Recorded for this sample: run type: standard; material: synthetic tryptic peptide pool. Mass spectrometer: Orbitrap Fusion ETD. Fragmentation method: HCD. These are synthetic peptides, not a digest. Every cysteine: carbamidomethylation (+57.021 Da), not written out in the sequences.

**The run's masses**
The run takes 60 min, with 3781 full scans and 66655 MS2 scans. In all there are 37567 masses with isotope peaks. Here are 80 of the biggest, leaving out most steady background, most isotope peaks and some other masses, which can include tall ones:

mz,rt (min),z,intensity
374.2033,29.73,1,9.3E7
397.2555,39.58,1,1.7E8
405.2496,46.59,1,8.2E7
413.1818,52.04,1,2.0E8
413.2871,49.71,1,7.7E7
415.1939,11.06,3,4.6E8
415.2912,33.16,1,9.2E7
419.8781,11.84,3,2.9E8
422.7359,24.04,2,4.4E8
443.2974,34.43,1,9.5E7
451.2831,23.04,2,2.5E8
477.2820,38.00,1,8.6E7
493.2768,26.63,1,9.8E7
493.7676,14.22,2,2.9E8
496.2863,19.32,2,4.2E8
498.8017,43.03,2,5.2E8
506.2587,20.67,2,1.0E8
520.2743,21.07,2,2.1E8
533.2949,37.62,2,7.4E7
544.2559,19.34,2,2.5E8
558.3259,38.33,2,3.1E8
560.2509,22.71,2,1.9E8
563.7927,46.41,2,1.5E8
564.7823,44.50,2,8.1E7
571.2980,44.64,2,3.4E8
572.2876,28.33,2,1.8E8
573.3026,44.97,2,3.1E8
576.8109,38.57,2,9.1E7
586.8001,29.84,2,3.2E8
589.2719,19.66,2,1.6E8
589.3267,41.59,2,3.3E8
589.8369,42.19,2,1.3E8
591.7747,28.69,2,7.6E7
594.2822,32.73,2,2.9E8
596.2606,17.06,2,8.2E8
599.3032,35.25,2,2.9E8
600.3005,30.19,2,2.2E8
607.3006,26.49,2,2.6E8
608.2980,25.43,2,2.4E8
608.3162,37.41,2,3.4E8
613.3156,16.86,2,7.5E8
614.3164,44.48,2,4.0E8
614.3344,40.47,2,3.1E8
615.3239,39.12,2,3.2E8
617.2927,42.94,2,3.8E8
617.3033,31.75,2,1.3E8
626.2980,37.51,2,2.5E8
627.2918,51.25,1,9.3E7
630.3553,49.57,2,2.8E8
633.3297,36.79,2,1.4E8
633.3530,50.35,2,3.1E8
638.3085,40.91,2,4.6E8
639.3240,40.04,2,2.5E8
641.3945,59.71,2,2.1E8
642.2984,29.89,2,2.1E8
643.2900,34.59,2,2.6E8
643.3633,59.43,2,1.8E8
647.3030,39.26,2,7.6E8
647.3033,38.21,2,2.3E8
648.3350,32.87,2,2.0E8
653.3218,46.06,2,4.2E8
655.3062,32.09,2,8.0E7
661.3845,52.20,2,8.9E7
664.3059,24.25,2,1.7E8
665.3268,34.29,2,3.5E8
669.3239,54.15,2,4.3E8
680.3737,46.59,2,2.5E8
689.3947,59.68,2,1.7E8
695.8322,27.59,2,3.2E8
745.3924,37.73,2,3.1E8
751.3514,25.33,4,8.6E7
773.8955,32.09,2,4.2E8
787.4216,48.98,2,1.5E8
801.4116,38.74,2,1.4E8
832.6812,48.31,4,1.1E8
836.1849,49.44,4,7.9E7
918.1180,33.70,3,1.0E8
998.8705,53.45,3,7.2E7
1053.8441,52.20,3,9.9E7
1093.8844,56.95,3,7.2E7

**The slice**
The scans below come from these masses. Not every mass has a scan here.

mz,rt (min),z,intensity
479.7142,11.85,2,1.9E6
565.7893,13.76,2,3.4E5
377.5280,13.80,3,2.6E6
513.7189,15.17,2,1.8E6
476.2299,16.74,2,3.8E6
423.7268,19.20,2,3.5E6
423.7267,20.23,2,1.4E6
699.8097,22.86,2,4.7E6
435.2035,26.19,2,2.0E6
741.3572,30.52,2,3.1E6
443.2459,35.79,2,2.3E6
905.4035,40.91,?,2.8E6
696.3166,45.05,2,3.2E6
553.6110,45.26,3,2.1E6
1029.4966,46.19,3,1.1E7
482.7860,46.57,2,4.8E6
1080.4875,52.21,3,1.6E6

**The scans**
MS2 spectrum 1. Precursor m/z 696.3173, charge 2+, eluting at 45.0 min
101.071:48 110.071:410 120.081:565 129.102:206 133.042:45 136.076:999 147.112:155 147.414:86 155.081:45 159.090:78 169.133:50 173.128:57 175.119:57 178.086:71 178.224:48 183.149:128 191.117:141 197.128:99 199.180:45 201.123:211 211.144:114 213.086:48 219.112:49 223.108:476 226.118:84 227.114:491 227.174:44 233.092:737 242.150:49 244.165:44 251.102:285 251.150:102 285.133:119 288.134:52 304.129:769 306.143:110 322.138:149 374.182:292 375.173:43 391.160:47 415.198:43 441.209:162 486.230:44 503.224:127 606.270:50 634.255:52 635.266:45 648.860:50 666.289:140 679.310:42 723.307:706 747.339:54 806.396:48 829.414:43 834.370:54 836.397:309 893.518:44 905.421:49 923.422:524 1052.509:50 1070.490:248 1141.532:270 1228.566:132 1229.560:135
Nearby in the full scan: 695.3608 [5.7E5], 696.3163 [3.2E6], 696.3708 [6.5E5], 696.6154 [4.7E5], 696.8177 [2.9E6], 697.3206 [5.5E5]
Peak assignments:
m/z 110.071: immonium H
m/z 120.081: immonium F
m/z 136.076: immonium Y
m/z 173.128: int(SL-CO)
m/z 191.117: int(AF-CO)
m/z 201.123: int(SL)
m/z 219.112: int(AF)
m/z 223.108: a2
m/z 227.114: y2
m/z 233.092: b2-H2O
m/z 251.102: b2
m/z 285.133: int(FH)
m/z 288.134: int(SAF-H2O)
m/z 304.129: b3-H2O
m/z 306.143: int(SAF)
m/z 322.138: b3
m/z 374.182: y3
m/z 503.224: y4
m/z 666.289: y5
m/z 723.307: y6
m/z 836.397: y7
m/z 905.421: y8-H2O
m/z 923.422: y8
m/z 1070.490: y9
m/z 1141.532: y10
m/z 1228.566: y11
m/z 1229.560: y11 M+1
Best match: YSAFSLGYEFHA
ID confidence: 0.99

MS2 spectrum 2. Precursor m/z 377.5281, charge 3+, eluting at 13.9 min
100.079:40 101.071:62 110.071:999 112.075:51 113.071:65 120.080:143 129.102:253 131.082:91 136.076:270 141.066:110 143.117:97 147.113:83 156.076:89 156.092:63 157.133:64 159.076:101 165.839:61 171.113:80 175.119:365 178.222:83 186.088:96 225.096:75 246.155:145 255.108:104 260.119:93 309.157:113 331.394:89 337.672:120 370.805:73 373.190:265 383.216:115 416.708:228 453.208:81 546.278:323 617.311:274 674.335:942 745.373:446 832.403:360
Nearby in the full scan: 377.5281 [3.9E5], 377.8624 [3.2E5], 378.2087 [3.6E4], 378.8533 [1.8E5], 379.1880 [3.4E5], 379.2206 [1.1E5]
Peak assignments:
m/z 110.071: immonium H
m/z 131.082: int(AS-CO)
m/z 136.076: immonium Y
m/z 141.066: int(AS-H2O)
m/z 143.117: a2
m/z 159.076: int(AS)
m/z 171.113: b2
m/z 175.119: y1
m/z 186.088: int(GGA)
m/z 246.155: y2
m/z 337.672: y6(2+)
m/z 373.190: y7(2+)
m/z 383.216: y3
m/z 416.708: y8(2+)
m/z 546.278: y4
m/z 617.311: y5
m/z 674.335: y6
m/z 745.373: y7
m/z 832.403: y8
Best match: LGGASAGAYHAR
ID confidence: 0.99

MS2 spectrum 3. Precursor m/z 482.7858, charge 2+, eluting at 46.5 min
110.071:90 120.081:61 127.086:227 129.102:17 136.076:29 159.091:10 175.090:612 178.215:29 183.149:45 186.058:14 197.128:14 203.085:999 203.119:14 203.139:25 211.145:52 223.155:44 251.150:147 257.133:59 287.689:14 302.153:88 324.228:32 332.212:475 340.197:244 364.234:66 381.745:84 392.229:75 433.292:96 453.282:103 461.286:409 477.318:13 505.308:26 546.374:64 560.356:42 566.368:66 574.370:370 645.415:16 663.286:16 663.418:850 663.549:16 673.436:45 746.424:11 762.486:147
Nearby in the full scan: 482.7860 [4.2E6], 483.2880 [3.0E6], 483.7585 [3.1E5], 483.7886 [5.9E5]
Peak assignments:
m/z 110.071: immonium H
m/z 175.090: a2
m/z 183.149: int(PL-CO)
m/z 197.128: int(VP)
m/z 203.085: b2
m/z 203.139: y2
m/z 211.145: int(PL)
m/z 223.155: int(LH-CO)
m/z 251.150: int(LH)
m/z 302.153: b3
m/z 324.228: int(PLL)
m/z 332.212: y6(2+)
m/z 340.197: y3
m/z 364.234: int(LLH)
m/z 381.745: y7(2+)
m/z 453.282: y4
m/z 461.286: int(PLLH)
m/z 477.318: int(LLHI)
m/z 566.368: y5
m/z 574.370: int(PLLHI)
m/z 663.418: y6
m/z 762.486: y7
Best match: AMVPLLHIA
ID confidence: 0.99

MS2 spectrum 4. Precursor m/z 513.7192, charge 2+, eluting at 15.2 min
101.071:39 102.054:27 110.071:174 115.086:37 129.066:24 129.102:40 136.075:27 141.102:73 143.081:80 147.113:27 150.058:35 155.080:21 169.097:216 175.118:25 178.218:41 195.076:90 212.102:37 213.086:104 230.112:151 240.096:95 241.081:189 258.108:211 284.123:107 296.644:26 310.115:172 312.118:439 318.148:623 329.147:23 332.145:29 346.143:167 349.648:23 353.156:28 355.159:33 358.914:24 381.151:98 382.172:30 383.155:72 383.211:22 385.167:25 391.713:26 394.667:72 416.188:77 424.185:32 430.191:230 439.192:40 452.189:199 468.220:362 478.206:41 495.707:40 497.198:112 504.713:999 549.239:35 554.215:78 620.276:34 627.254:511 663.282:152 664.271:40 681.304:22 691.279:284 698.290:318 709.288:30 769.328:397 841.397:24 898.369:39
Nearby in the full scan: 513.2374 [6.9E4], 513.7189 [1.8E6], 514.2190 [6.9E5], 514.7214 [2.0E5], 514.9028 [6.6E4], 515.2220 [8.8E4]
Peak assignments:
m/z 101.071: a1
m/z 102.054: immonium E
m/z 110.071: immonium H
m/z 115.086: int(AA-CO)
m/z 141.102: int(PA-CO)
m/z 143.081: int(AA)
m/z 150.058: y1
m/z 169.097: int(PA)
m/z 230.112: a2
m/z 240.096: b2-H2O
m/z 241.081: b2-NH3
m/z 258.108: b2
m/z 310.115: int(DGH)
m/z 312.118: b3-NH3
m/z 318.148: y3
m/z 329.147: b3
m/z 346.143: b7-H2O(2+)
m/z 349.648: y7(2+)
m/z 381.151: int(ADGH)
m/z 382.172: b4-H2O
m/z 383.155: b4-NH3
m/z 385.167: y8(2+)
m/z 394.667: b8-H2O(2+)
m/z 430.191: b9-H2O(2+)
m/z 439.192: b9(2+)
m/z 497.198: b5-H2O
m/z 504.713: p-H2O(2+)
m/z 554.215: b6-H2O
m/z 627.254: y6
m/z 691.279: b7-H2O
m/z 698.290: y7
m/z 709.288: b7
m/z 769.328: y8
m/z 898.369: y9
Best match: QEAADGHPAM
ID confidence: 0.99

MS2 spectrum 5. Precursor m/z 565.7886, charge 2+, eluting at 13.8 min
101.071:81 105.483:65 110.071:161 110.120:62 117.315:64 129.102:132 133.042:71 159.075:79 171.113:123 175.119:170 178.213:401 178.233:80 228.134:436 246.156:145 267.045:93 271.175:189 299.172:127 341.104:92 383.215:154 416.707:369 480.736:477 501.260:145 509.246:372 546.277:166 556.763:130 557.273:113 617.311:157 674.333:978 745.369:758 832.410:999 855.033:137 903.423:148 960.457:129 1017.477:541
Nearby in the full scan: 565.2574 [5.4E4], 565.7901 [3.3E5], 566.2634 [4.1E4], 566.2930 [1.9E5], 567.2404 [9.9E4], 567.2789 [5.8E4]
Same neutral mass as scan 2, in a different charge state and at about the same time. The peaks in common include scan 2's y2, y3, y4, y5, y6, y7, y8 and y8(2+).
Peak assignments:
m/z 110.071: immonium H
m/z 159.075: int(AS)
m/z 171.113: b2
m/z 175.119: y1
m/z 228.134: b3
m/z 246.156: y2
m/z 271.175: a4
m/z 299.172: b4
m/z 383.215: y3
m/z 416.707: y8(2+)
m/z 480.736: y10(2+)
m/z 509.246: y11(2+)
m/z 546.277: y4
m/z 557.273: p-NH3(2+)
m/z 617.311: y5
m/z 674.333: y6
m/z 745.369: y7
m/z 832.410: y8
m/z 903.423: y9
m/z 960.457: y10
m/z 1017.477: y11
Best match: LGGASAGAYHAR
ID confidence: 0.99

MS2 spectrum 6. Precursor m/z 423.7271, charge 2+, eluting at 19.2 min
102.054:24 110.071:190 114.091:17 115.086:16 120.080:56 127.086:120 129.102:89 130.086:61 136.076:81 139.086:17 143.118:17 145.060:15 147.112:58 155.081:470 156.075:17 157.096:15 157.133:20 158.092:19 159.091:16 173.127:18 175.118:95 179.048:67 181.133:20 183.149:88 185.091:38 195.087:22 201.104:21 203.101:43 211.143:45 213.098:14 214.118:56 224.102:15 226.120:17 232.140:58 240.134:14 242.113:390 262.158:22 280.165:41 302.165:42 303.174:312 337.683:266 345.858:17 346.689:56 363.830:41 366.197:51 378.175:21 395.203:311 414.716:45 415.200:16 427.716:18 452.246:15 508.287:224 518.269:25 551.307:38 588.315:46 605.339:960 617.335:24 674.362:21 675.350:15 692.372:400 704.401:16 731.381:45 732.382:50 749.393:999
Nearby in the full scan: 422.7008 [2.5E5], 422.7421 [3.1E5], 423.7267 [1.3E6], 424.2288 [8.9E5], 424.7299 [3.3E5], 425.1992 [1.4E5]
Peak assignments:
m/z 127.086: a2
m/z 136.076: immonium Y
m/z 145.060: int(GS)
m/z 155.081: b2
m/z 157.096: int(SP-CO)
m/z 158.092: y1-NH3
m/z 175.118: y1
m/z 183.149: int(PI-CO)
m/z 185.091: int(SP)
m/z 211.143: int(PI)
m/z 214.118: a3
m/z 224.102: b3-H2O
m/z 232.140: y2
m/z 242.113: b3
m/z 303.174: y5(2+)
m/z 337.683: y6-H2O(2+)
m/z 346.689: y6(2+)
m/z 366.197: y7-H2O(2+)
m/z 378.175: y3-NH3
m/z 395.203: y3
m/z 414.716: p-H2O(2+)
m/z 452.246: b5
m/z 508.287: y4
m/z 588.315: y5-NH3
m/z 605.339: y5
m/z 674.362: y6-H2O
m/z 675.350: y6-NH3
m/z 692.372: y6
m/z 731.381: y7-H2O
m/z 749.393: y7
Best match: PGSPIYGR
ID confidence: 0.99

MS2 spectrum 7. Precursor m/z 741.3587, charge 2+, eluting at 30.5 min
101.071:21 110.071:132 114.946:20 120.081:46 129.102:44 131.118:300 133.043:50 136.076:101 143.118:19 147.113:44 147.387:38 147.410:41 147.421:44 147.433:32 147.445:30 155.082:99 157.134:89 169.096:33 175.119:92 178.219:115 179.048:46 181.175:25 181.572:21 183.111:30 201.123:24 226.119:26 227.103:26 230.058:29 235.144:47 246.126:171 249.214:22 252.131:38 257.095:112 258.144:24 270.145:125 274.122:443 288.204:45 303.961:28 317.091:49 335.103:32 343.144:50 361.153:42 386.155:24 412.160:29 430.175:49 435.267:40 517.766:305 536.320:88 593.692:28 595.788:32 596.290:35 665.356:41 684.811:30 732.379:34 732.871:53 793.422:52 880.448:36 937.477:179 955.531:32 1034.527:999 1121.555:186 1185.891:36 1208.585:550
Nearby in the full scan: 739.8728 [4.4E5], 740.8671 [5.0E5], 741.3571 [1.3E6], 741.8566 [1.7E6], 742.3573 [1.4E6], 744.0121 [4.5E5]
Peak assignments:
m/z 101.071: immonium Q
m/z 120.081: immonium F
m/z 133.043: immonium C(cam)
m/z 155.082: int(PG)
m/z 175.119: y1
m/z 246.126: a2
m/z 274.122: b2
m/z 288.204: y2
m/z 317.091: int(CSS-H2O)
m/z 335.103: int(CSS)
m/z 343.144: b3-H2O
m/z 361.153: b3
m/z 430.175: b4-H2O
m/z 435.267: y3
m/z 517.766: y9(2+)
m/z 536.320: y4
m/z 595.788: y11-H2O(2+)
m/z 596.290: y11-NH3(2+)
m/z 665.356: y5
m/z 684.811: y12(2+)
m/z 793.422: y6
m/z 880.448: y7
m/z 937.477: y8
m/z 1034.527: y9
m/z 1121.555: y10
m/z 1208.585: y11
Best match: LCSSPGSQETFLR
ID confidence: 0.99

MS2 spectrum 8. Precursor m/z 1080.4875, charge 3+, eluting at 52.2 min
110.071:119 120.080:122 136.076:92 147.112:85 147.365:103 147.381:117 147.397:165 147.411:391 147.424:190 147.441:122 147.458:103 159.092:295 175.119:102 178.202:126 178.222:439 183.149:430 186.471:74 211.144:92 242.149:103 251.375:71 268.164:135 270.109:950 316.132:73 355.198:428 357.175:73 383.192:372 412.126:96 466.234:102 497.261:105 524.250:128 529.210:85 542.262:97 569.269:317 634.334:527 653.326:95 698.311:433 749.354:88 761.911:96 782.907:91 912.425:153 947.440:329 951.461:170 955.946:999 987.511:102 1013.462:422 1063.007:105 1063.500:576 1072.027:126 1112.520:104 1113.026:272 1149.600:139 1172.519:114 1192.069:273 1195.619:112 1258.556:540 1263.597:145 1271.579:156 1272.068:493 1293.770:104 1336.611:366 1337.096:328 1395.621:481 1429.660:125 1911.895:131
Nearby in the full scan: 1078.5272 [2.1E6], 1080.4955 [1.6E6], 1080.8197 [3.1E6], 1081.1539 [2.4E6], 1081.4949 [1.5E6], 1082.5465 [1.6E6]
Peak assignments:
m/z 110.071: immonium H
m/z 120.080: immonium F
m/z 136.076: immonium Y
m/z 159.092: immonium W
m/z 175.119: y1
m/z 183.149: int(PL-CO)
m/z 211.144: int(PL)
m/z 268.164: int(GPL)
m/z 270.109: b3
m/z 316.132: int(WE)
m/z 355.198: a4
m/z 383.192: b4
m/z 569.269: b5
m/z 634.334: y5
m/z 698.311: b6
m/z 749.354: y6
m/z 912.425: y7
m/z 947.440: y16-NH3(2+)
m/z 955.946: y16(2+)
m/z 1013.462: y17(2+)
m/z 1063.007: y18(2+)
m/z 1112.520: y19(2+)
m/z 1113.026: y19(2+) M+1
m/z 1258.556: y10
m/z 1271.579: y22(2+)
m/z 1395.621: y11
Best match: DGPLWECGTVVDPTAFVHSCVYDLCSVR
ID confidence: 0.99

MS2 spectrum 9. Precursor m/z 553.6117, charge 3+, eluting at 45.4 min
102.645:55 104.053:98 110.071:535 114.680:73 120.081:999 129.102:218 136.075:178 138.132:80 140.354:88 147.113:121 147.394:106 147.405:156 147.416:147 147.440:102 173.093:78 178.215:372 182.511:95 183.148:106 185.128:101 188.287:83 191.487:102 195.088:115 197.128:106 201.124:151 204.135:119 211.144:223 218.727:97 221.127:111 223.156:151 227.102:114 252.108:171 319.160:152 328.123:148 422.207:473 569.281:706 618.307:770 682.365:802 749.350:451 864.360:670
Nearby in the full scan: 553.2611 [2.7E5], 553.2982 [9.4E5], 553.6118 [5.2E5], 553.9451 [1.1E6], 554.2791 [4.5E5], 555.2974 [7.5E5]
Peak assignments:
m/z 104.053: immonium M
m/z 110.071: immonium H
m/z 120.081: immonium F
m/z 129.102: y1-H2O
m/z 147.113: y1
m/z 204.135: y2
m/z 252.108: b2
m/z 319.160: y3
m/z 569.281: b5
m/z 618.307: y6
m/z 682.365: b6
m/z 749.350: y7
Best match: NHVAFLLDMGELDGK
ID confidence: 0.99

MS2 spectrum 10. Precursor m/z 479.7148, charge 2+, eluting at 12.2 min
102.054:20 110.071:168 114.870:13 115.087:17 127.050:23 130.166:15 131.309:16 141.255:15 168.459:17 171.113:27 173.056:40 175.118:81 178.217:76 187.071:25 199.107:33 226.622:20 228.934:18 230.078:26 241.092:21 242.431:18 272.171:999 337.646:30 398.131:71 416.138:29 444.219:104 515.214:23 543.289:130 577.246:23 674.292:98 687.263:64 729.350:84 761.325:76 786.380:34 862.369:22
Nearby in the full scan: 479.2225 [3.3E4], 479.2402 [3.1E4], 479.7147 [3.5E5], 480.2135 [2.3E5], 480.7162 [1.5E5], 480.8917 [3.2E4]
Peak assignments:
m/z 102.054: immonium E
m/z 173.056: b2
m/z 175.118: y1
m/z 187.071: int(GE)
m/z 230.078: b3
m/z 272.171: y2
m/z 398.131: b5-H2O
m/z 416.138: b5
m/z 444.219: y4
m/z 515.214: b6
m/z 543.289: y5
m/z 687.263: b8
m/z 729.350: y7
m/z 786.380: y8
Best match: GDGGEVGDPR
ID confidence: 0.99

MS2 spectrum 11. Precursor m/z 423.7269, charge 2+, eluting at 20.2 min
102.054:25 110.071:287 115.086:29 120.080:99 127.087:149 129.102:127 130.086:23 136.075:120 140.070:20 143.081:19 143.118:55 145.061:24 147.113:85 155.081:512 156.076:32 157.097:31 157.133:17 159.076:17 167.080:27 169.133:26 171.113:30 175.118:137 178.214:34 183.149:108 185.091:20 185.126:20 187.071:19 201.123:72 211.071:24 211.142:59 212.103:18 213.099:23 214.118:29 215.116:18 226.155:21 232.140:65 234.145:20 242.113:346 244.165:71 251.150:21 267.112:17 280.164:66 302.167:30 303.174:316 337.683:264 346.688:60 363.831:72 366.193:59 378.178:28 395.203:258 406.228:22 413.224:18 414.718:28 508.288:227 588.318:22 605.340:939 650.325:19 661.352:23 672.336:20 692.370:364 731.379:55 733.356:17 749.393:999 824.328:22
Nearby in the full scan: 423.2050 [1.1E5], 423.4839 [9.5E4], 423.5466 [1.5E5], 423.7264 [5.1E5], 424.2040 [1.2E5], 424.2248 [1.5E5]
Same precursor as scan 6. Recurring here: scan 6's y2, y3, y4, y5, y5(2+), y6, y6(2+) and y7.
Peak assignments:
m/z 127.087: a2
m/z 136.075: immonium Y
m/z 145.061: int(GS)
m/z 155.081: b2
m/z 157.097: int(SP-CO)
m/z 167.080: int(SP-H2O)
m/z 175.118: y1
m/z 183.149: int(PI-CO)
m/z 185.091: int(SP)
m/z 211.142: int(PI)
m/z 214.118: a3
m/z 215.116: y2-NH3
m/z 232.140: y2
m/z 242.113: b3
m/z 303.174: y5(2+)
m/z 337.683: y6-H2O(2+)
m/z 346.688: y6(2+)
m/z 366.193: y7-H2O(2+)
m/z 378.178: y3-NH3
m/z 395.203: y3
m/z 414.718: p-H2O(2+)
m/z 508.288: y4
m/z 588.318: y5-NH3
m/z 605.340: y5
m/z 672.336: b7
m/z 692.370: y6
m/z 731.379: y7-H2O
m/z 749.393: y7
Best match: PGSPIYGR
ID confidence: 0.99

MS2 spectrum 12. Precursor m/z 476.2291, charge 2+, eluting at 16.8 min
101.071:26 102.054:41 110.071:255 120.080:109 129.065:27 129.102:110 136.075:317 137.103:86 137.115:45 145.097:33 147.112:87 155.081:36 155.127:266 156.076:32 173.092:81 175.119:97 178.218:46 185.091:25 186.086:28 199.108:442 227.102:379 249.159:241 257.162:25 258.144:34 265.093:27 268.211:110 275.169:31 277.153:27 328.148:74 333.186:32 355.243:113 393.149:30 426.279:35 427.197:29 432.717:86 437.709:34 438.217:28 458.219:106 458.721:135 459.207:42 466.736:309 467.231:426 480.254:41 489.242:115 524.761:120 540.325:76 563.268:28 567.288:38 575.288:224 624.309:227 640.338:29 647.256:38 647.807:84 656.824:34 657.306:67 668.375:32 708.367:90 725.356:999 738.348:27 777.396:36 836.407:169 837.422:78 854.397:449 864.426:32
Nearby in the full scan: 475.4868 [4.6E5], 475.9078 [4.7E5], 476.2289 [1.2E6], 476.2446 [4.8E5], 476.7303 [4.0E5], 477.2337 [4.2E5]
Peak assignments:
m/z 102.054: immonium E
m/z 120.080: immonium F
m/z 175.119: y1
m/z 199.108: a2
m/z 227.102: b2
m/z 328.148: b3
m/z 333.186: y3
m/z 480.254: y4
m/z 567.288: y5
m/z 624.309: y6
m/z 725.356: y7
m/z 854.397: y8
Best match: PETGSFGTR
ID confidence: 0.99

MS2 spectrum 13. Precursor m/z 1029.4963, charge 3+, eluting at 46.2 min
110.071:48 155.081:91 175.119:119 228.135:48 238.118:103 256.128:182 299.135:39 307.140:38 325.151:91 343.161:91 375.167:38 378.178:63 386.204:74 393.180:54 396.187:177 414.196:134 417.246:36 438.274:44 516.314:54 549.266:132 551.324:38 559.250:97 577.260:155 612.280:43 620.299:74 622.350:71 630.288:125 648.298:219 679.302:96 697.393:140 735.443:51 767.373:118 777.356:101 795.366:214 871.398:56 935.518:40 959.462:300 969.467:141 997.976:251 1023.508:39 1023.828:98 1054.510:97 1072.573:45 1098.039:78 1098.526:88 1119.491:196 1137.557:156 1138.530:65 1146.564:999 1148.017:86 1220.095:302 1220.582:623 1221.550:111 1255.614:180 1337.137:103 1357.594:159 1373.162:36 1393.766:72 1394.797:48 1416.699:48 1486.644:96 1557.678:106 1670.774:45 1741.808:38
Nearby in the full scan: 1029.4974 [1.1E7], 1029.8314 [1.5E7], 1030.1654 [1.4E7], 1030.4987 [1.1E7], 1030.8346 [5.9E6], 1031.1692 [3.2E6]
Peak assignments:
m/z 110.071: immonium H
m/z 155.081: b2
m/z 175.119: y1
m/z 228.135: a3
m/z 238.118: b3-H2O
m/z 256.128: b3
m/z 325.151: b4-H2O
m/z 343.161: b4
m/z 386.204: a5
m/z 393.180: int(SAYA)
m/z 396.187: b5-H2O
m/z 414.196: b5
m/z 417.246: y3
m/z 516.314: y4
m/z 549.266: a6
m/z 551.324: int(PSLGPV)
m/z 559.250: b6-H2O
m/z 577.260: b6
m/z 620.299: a7
m/z 630.288: b7-H2O
m/z 648.298: b7
m/z 679.302: y11(2+)
m/z 767.373: a8
m/z 777.356: b8-H2O
m/z 795.366: b8
m/z 871.398: y15(2+)
m/z 959.462: y8
m/z 969.467: y17(2+)
m/z 997.976: y18(2+)
m/z 1023.828: p-NH3(3+)
m/z 1054.510: y19(2+)
m/z 1098.039: y20(2+)
m/z 1098.526: y20(2+) M+1
m/z 1119.491: y9
m/z 1137.557: y21-H2O(2+)
m/z 1146.564: y21(2+)
m/z 1220.095: y22(2+)
m/z 1220.582: y22(2+) M+1
m/z 1221.550: b24(2+)
m/z 1255.614: y23(2+)
m/z 1337.137: y24(2+)
m/z 1357.594: y11
m/z 1416.699: b15
m/z 1486.644: y12
m/z 1557.678: y13
m/z 1670.774: y14
m/z 1741.808: y15
Best match: PGTSAYAFPSLGPVALAEHTCPCGEVLER
ID confidence: 0.99

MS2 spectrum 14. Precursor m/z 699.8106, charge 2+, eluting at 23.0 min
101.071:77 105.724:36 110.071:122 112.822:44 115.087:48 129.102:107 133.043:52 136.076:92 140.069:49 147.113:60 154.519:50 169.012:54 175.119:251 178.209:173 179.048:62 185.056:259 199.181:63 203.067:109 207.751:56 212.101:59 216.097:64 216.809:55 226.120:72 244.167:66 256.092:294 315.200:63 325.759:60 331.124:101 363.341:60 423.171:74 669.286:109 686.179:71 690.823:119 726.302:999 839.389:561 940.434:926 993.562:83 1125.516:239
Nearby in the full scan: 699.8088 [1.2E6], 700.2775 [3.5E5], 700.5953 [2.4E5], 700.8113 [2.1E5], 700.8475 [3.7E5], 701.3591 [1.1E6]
Peak assignments:
m/z 101.071: immonium Q
m/z 136.076: immonium Y
m/z 175.119: y1
m/z 185.056: b2-H2O
m/z 203.067: b2
m/z 216.097: int(SAG)
m/z 256.092: b3-H2O
m/z 331.124: b4
m/z 669.286: y5
m/z 726.302: y6
m/z 839.389: y7
m/z 940.434: y8
m/z 1125.516: y10
Best match: DSAGQTLGSEYDR
ID confidence: 0.99

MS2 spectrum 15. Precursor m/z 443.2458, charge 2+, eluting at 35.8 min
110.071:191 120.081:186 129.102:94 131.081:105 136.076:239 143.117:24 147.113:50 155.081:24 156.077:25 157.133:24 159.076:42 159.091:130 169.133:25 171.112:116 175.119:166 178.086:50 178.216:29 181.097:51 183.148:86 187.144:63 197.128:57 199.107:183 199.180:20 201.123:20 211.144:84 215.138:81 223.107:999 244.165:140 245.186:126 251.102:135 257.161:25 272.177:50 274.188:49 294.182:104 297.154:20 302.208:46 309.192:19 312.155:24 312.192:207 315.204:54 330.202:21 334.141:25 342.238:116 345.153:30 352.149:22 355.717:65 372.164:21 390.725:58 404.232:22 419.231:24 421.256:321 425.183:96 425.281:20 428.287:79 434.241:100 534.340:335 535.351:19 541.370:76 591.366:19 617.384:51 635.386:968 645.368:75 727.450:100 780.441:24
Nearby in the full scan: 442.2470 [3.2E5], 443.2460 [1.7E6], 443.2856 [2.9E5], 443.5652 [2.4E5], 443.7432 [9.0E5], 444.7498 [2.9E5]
Peak assignments:
m/z 120.081: immonium F
m/z 136.076: immonium Y
m/z 175.119: y1
m/z 187.144: int(TL-CO)
m/z 197.128: int(TL-H2O)
m/z 215.138: int(TL)
m/z 223.107: a2
m/z 251.102: b2
m/z 257.161: y2-NH3
m/z 274.188: y2
m/z 309.192: y5-H2O(2+)
m/z 334.141: b3-H2O
m/z 352.149: b3
m/z 390.725: y6-H2O(2+)
m/z 404.232: y3-NH3
m/z 421.256: y3
m/z 434.241: p-H2O(2+)
m/z 534.340: y4
m/z 535.351: y4 M+1
m/z 635.386: y5
m/z 780.441: y6-H2O
Best match: SYTLFVR
ID confidence: 0.99

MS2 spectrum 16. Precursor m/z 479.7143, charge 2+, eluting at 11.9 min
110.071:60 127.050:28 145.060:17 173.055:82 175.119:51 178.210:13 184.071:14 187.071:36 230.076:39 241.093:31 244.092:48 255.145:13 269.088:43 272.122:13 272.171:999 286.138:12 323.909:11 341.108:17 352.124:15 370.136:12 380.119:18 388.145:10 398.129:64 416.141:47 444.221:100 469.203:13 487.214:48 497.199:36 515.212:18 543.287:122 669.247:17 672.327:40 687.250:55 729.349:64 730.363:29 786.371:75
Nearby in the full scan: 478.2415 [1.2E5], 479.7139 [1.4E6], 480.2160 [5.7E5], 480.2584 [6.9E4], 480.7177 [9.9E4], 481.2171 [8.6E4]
The same precursor as scan 10 and at about the same time. Recurring here: scan 10's b6, b8, y1, y2, y4, y5, y7 and y8.
Peak assignments:
m/z 145.060: a2
m/z 173.055: b2
m/z 175.119: y1
m/z 187.071: int(GE)
m/z 230.076: b3
m/z 244.092: int(GGE)
m/z 255.145: y2-NH3
m/z 269.088: b4-H2O
m/z 272.122: int(VGD)
m/z 272.171: y2
m/z 286.138: int(GEV)
m/z 388.145: a5
m/z 398.129: b5-H2O
m/z 416.141: b5
m/z 444.221: y4
m/z 487.214: a6
m/z 497.199: b6-H2O
m/z 515.212: b6
m/z 543.287: y5
m/z 669.247: b8-H2O
m/z 672.327: y6
m/z 687.250: b8
m/z 729.349: y7
m/z 730.363: y7 M+1
m/z 786.371: y8
Best match: GDGGEVGDPR
ID confidence: 0.99

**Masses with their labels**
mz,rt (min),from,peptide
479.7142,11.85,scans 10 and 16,GDGGEVGDPR
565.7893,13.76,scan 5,LGGASAGAYHAR
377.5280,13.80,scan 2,LGGASAGAYHAR
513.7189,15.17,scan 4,QEAADGHPAM
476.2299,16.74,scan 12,PETGSFGTR
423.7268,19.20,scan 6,PGSPIYGR
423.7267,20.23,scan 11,PGSPIYGR
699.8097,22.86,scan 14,DSAGQTLGSEYDR
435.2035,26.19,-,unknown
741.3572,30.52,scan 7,LCSSPGSQETFLR
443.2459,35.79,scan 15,SYTLFVR
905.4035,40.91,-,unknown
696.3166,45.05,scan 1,YSAFSLGYEFHA
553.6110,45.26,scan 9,NHVAFLLDMGELDGK
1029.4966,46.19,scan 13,PGTSAYAFPSLGPVALAEHTCPCGEVLER
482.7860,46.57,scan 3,AMVPLLHIA
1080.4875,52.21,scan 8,DGPLWECGTVVDPTAFVHSCVYDLCSVR